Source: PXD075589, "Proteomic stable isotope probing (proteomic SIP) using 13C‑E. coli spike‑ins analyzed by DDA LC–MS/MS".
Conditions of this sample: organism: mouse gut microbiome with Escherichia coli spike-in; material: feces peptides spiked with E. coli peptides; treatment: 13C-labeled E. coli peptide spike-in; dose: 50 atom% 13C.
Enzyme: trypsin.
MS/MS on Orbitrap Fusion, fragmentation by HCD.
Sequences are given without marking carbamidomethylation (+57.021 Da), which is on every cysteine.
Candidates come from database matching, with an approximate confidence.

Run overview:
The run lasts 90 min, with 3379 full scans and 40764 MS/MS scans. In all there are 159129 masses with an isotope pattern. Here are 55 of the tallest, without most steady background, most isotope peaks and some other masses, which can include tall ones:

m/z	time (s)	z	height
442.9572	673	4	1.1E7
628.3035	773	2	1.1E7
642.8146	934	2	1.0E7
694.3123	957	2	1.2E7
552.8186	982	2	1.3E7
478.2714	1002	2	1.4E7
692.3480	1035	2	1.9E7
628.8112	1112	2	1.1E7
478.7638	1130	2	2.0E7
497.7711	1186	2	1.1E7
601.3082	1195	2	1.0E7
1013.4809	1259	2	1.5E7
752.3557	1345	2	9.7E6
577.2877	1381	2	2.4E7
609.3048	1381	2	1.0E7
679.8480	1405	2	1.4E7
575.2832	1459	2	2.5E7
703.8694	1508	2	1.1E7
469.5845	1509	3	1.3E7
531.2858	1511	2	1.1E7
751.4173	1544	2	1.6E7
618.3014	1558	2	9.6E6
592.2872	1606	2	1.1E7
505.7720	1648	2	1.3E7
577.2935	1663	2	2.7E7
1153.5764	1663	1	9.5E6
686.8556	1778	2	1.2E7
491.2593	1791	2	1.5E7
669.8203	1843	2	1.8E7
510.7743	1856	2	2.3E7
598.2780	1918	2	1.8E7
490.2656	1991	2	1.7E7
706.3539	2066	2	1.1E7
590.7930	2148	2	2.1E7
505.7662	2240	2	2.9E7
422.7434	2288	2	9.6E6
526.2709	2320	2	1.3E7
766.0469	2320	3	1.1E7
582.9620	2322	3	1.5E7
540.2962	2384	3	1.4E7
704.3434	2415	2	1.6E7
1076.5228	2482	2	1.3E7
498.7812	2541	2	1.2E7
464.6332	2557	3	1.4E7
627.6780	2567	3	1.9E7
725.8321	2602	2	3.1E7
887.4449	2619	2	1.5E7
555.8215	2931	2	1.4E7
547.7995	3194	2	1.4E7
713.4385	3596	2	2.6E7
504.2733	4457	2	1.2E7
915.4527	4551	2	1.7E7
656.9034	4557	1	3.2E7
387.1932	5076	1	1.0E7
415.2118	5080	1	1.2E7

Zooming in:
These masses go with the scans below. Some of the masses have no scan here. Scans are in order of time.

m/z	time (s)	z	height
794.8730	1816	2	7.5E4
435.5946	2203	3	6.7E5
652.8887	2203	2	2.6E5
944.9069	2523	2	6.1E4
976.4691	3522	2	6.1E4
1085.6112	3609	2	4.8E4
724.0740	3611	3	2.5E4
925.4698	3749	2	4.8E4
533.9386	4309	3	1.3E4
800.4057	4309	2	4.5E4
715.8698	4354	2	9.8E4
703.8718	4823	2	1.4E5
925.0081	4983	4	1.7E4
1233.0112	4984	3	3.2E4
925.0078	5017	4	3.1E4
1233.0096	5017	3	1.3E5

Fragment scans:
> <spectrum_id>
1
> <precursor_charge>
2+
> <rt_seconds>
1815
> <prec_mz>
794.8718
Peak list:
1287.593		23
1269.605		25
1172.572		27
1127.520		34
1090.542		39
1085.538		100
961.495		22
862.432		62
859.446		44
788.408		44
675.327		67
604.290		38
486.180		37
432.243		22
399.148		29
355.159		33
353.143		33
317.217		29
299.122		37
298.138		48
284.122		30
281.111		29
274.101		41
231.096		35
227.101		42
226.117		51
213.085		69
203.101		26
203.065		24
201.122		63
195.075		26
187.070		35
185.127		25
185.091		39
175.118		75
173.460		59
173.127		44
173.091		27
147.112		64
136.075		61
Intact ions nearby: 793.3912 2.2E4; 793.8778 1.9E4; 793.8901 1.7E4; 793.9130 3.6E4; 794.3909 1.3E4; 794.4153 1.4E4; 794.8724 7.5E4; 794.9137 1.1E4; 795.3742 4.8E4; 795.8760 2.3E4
Candidate sequences:
* ETADSPEALAGDDAVK (very high, 99%)
Fragment annotation: [(147.112, "y1"), (173.091, "internal TA"), (185.091, "internal SP"), (185.127, "internal AL"), (187.070, "internal AD"), (203.065, "internal DS"), (203.101, "a2"), (213.085, "b2-H2O"), (227.101, "internal PE"), (231.096, "b2"), (274.101, "internal ADS"), (284.122, "b3-H2O"), (298.138, "internal PEA"), (317.217, "y3"), (399.148, "b4-H2O"), (432.243, "y4"), (486.180, "b5-H2O"), (604.290, "y6"), (675.327, "y7"), (788.408, "y8"), (859.446, "y9"), (1085.538, "y11"), (1172.572, "y12"), (1287.593, "y13")]

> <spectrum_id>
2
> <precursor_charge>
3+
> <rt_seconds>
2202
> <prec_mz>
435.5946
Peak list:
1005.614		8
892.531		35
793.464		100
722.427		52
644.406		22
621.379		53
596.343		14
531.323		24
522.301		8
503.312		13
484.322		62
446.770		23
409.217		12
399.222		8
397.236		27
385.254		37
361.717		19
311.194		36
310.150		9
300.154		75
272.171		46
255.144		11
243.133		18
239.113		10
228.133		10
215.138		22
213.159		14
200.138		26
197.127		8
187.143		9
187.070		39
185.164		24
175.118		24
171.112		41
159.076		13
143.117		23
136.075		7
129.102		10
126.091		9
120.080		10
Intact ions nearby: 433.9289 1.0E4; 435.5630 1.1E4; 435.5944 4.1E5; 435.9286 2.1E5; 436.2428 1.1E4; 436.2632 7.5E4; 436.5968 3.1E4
Candidate sequences:
* LGELVATHVIPR (very high, 99%)
Fragment annotation: [(143.117, "a2"), (159.076, "internal GE-CO"), (171.112, "b2"), (175.118, "y1"), (185.164, "internal LV-CO"), (187.070, "internal GE"), (213.159, "internal LV"), (215.138, "internal EL-CO"), (239.113, "internal TH"), (243.133, "internal EL"), (255.144, "y2-NH3"), (272.171, "y2"), (300.154, "b3"), (310.150, "internal ATH"), (311.194, "y5^2"), (361.717, "y6^2"), (385.254, "y3"), (397.236, "y7^2"), (399.222, "internal GELV"), (409.217, "internal VATH"), (446.770, "y8^2"), (484.322, "y4"), (503.312, "y9^2"), (596.343, "y11^2"), (621.379, "y5"), (722.427, "y6"), (793.464, "y7"), (892.531, "y8"), (1005.614, "y9")]

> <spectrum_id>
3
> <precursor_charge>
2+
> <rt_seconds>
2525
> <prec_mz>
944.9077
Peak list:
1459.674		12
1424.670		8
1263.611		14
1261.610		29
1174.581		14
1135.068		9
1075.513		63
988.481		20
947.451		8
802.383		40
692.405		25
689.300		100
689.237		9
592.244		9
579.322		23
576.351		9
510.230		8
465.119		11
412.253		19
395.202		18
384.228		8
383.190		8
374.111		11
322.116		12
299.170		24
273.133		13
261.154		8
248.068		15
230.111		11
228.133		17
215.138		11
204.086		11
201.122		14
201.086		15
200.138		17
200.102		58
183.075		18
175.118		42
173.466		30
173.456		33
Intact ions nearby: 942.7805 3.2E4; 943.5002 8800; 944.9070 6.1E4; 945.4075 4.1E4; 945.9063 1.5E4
Candidate sequences:
* SCGCYSVSSVLPGCAER (very high, 99%)
Fragment annotation: [(175.118, "y1"), (183.075, "internal AE-H2O"), (201.086, "internal AE"), (248.068, "b2"), (465.119, "b4"), (592.244, "y5"), (689.300, "y6"), (802.383, "y7"), (988.481, "y9"), (1075.513, "y10"), (1174.581, "y11"), (1261.610, "y12"), (1424.670, "y13")]

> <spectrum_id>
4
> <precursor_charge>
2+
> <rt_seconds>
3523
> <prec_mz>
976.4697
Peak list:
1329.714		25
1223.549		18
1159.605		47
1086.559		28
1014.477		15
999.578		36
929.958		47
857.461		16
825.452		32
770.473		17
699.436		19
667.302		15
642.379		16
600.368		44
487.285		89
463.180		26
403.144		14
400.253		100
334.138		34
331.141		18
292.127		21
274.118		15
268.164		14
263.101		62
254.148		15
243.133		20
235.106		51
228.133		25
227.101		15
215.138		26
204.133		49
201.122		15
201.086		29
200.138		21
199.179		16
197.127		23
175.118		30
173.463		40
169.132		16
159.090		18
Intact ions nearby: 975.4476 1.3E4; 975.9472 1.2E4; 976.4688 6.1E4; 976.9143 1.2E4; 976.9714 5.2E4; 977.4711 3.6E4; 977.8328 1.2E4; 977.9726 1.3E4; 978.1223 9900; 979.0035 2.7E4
Candidate sequences:
* DFAECGLCGTAAVISPVGK (very high, 99%)
Fragment annotation: [(169.132, "internal PV-CO"), (197.127, "internal PV"), (201.086, "internal AE"), (201.122, "internal IS"), (204.133, "y2"), (235.106, "a2"), (254.148, "internal PVG"), (263.101, "b2"), (274.118, "internal LC"), (331.141, "internal CGL"), (334.138, "b3"), (400.253, "y4"), (463.180, "b4"), (487.285, "y5"), (600.368, "y6"), (699.436, "y7"), (770.473, "y8"), (999.578, "y11"), (1159.605, "y12"), (1329.714, "y14")]

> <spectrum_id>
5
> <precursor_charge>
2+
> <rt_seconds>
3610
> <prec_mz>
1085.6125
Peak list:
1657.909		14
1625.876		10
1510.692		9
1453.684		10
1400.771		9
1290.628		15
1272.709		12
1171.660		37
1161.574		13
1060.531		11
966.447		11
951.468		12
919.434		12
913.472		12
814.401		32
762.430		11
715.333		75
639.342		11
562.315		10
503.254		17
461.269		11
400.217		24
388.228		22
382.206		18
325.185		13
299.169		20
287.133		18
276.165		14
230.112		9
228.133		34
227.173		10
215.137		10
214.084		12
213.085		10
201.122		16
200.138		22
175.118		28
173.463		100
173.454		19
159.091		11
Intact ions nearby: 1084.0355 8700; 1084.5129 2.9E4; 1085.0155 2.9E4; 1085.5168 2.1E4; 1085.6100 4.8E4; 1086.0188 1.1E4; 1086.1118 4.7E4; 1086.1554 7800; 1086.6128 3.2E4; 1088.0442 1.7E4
Candidate sequences:
* IGTQLGSIQTPIAQSLTTNVK (high, 90%)
Fragment annotation: [(287.133, "internal GTQ"), (299.169, "internal QLG"), (382.206, "b4-H2O"), (400.217, "b4"), (461.269, "y4"), (562.315, "y5"), (639.342, "b7-H2O"), (762.430, "y7"), (1171.660, "y11"), (1272.709, "y12"), (1400.771, "y13"), (1657.909, "y16")]

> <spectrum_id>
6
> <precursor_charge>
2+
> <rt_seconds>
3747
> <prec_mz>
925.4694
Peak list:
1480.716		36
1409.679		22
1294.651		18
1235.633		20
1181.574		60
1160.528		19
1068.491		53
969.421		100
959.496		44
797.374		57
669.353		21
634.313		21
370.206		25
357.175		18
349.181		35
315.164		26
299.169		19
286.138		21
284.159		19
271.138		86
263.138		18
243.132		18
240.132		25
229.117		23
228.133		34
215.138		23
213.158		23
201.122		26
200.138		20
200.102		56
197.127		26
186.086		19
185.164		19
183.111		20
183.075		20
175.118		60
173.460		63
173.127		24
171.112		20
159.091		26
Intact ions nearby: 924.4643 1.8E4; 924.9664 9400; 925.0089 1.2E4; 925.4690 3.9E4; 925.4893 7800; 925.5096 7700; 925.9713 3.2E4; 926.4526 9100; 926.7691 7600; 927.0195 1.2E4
Candidate sequences:
* AQAVADILVGDYGIDSSR (very high, 99%)
Fragment annotation: [(171.112, "internal AV"), (175.118, "y1"), (183.075, "b2-NH3"), (185.164, "internal LV-CO"), (200.102, "b2"), (201.122, "internal DI-CO"), (213.158, "internal LV"), (229.117, "internal DI"), (271.138, "b3"), (286.138, "internal VAD"), (299.169, "internal QAV"), (349.181, "y3"), (357.175, "internal AVAD"), (370.206, "b4"), (634.313, "y6"), (669.353, "b7"), (797.374, "y7"), (969.421, "y9"), (1068.491, "y10"), (1181.574, "y11"), (1294.651, "y12"), (1409.679, "y13"), (1480.716, "y14")]

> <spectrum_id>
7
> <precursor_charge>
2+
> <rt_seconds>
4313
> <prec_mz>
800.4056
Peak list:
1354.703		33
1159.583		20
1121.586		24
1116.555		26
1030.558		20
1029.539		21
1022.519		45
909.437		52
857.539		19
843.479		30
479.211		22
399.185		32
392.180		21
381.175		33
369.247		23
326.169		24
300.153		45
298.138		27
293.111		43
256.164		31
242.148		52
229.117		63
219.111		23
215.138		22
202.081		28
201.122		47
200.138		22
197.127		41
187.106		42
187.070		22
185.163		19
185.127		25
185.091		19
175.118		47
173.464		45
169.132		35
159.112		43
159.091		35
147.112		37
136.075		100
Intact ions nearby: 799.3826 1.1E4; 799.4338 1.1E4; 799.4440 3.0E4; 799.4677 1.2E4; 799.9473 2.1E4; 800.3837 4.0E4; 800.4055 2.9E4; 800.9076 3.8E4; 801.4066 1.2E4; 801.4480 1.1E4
Candidate sequences:
* SVYEVISQGVESFR (high, 90%)
Fragment annotation: [(136.075, "Y immonium"), (159.112, "a2"), (175.118, "y1"), (187.106, "b2"), (392.180, "internal VYE"), (479.211, "b4"), (909.437, "y8"), (1022.519, "y9"), (1121.586, "y10")]

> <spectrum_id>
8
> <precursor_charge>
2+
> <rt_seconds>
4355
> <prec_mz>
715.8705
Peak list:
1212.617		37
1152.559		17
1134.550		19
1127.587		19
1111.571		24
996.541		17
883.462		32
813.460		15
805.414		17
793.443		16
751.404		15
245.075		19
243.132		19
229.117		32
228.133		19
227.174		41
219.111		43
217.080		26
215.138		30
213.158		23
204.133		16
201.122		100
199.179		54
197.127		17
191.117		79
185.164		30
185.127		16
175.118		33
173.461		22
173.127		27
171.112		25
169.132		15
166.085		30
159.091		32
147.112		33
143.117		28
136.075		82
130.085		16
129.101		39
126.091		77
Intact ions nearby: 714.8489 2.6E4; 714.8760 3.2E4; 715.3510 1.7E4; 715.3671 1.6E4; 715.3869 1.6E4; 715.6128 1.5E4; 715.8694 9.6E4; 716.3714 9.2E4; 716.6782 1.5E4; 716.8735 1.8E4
Candidate sequences:
* AFTDLTRPYSIF (very high, 99%)
Fragment annotation: [(136.075, "Y immonium"), (166.085, "y1"), (191.117, "a2"), (219.111, "b2"), (805.414, "b7"), (883.462, "y7"), (996.541, "y8"), (1111.571, "y9"), (1134.550, "b10-H2O"), (1152.559, "b10"), (1212.617, "y10")]

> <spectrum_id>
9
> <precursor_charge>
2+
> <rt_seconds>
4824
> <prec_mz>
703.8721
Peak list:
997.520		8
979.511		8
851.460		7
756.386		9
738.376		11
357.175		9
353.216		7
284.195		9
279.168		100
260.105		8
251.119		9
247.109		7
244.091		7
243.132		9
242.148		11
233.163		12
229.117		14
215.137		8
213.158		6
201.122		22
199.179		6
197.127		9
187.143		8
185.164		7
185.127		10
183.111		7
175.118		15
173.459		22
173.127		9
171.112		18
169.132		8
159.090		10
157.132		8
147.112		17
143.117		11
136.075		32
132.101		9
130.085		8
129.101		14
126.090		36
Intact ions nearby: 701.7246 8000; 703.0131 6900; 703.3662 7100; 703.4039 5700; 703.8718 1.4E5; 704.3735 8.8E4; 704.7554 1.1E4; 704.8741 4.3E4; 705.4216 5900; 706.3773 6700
Candidate sequences:
* VALENAASIAGMFL (very high, 99%)
Fragment annotation: [(132.101, "y1"), (143.117, "a2"), (171.112, "b2"), (242.148, "internal IAG"), (260.105, "internal AGM"), (279.168, "y2"), (284.195, "b3"), (357.175, "internal LEN"), (738.376, "y7"), (756.386, "b8"), (851.460, "b9-H2O"), (979.511, "b11-H2O"), (997.520, "b11")]

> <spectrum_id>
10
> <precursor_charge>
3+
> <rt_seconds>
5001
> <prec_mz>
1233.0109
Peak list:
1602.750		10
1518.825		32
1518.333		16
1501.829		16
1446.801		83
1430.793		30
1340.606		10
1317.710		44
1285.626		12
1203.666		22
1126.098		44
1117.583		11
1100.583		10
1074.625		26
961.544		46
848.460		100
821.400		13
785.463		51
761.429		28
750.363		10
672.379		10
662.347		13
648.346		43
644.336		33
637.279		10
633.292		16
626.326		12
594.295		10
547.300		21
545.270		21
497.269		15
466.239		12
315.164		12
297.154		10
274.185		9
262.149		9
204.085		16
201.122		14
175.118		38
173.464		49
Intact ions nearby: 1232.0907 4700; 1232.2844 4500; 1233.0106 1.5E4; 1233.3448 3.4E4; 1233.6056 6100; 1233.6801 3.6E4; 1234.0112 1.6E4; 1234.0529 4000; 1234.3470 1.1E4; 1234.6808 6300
Candidate sequences:
* VTVNTFPPQVHLLPPPSEELALNELLSLTCLVR (high, 90%)
Fragment annotation: [(175.118, "y1"), (201.122, "b2"), (274.185, "y2"), (297.154, "internal TVN-H2O"), (315.164, "internal TVN"), (497.269, "b5-H2O"), (547.300, "y4"), (637.279, "internal PPPSEE"), (644.336, "b6-H2O"), (648.346, "y5"), (662.347, "b6"), (672.379, "internal PPQVHL"), (761.429, "y6"), (848.460, "y7"), (961.544, "y8"), (1074.625, "y9"), (1117.583, "y20-NH3^2"), (1126.098, "y20^2"), (1203.666, "y10"), (1317.710, "y11"), (1430.793, "y12"), (1446.801, "b13"), (1501.829, "y13"), (1518.333, "y27^2"), (1518.825, "y27^2 isotope")]

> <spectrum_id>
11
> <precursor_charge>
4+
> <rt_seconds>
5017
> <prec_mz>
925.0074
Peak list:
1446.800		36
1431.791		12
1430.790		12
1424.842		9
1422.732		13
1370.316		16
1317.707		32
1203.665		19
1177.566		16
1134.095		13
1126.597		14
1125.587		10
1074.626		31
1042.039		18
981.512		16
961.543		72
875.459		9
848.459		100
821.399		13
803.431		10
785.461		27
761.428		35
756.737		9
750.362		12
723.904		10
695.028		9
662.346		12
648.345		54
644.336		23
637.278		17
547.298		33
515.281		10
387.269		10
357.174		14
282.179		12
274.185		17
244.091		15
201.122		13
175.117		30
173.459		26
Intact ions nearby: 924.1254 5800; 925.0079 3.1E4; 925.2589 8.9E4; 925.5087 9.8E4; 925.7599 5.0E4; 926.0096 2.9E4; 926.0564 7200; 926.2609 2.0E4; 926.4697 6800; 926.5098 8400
The same neutral mass as scan 10, at another charge and at about the same time. Shared peaks include that scan's y5, y6, y7, y8, y9, y10, y11 and y12.
Candidate sequences:
* VTVNTFPPQVHLLPPPSEELALNELLSLTCLVR (very high, 99%)
Fragment annotation: [(175.117, "y1"), (201.122, "b2"), (244.091, "internal NE"), (274.185, "y2"), (282.179, "b3-H2O"), (357.174, "internal LNE"), (387.269, "y3"), (515.281, "b5"), (547.298, "y4"), (637.278, "internal PPPSEE"), (644.336, "b6-H2O"), (648.345, "y5"), (662.346, "b6"), (723.904, "b13^2"), (761.428, "y6"), (848.459, "y7"), (961.543, "y8"), (1042.039, "b19^2"), (1074.626, "y9"), (1125.587, "b21-NH3^2"), (1134.095, "b21^2"), (1203.665, "y10"), (1317.707, "y11"), (1430.790, "y12"), (1431.791, "y12 isotope"), (1446.800, "b13")]

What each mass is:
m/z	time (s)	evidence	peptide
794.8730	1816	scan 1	ETADSPEALAGDDAVK
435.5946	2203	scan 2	LGELVATHVIPR
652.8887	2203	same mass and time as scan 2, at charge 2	LGELVATHVIPR
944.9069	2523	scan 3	SCGCYSVSSVLPGCAER
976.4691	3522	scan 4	DFAECGLCGTAAVISPVGK
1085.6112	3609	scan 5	IGTQLGSIQTPIAQSLTTNVK
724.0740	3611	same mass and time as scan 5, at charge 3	IGTQLGSIQTPIAQSLTTNVK
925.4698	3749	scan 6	AQAVADILVGDYGIDSSR
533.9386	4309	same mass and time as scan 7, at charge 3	SVYEVISQGVESFR
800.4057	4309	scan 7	SVYEVISQGVESFR
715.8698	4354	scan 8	AFTDLTRPYSIF
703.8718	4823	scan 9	VALENAASIAGMFL
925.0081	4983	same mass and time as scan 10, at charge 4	VTVNTFPPQVHLLPPPSEELALNELLSLTCLVR
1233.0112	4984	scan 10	VTVNTFPPQVHLLPPPSEELALNELLSLTCLVR
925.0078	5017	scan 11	VTVNTFPPQVHLLPPPSEELALNELLSLTCLVR
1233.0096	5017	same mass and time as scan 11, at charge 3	VTVNTFPPQVHLLPPPSEELALNELLSLTCLVR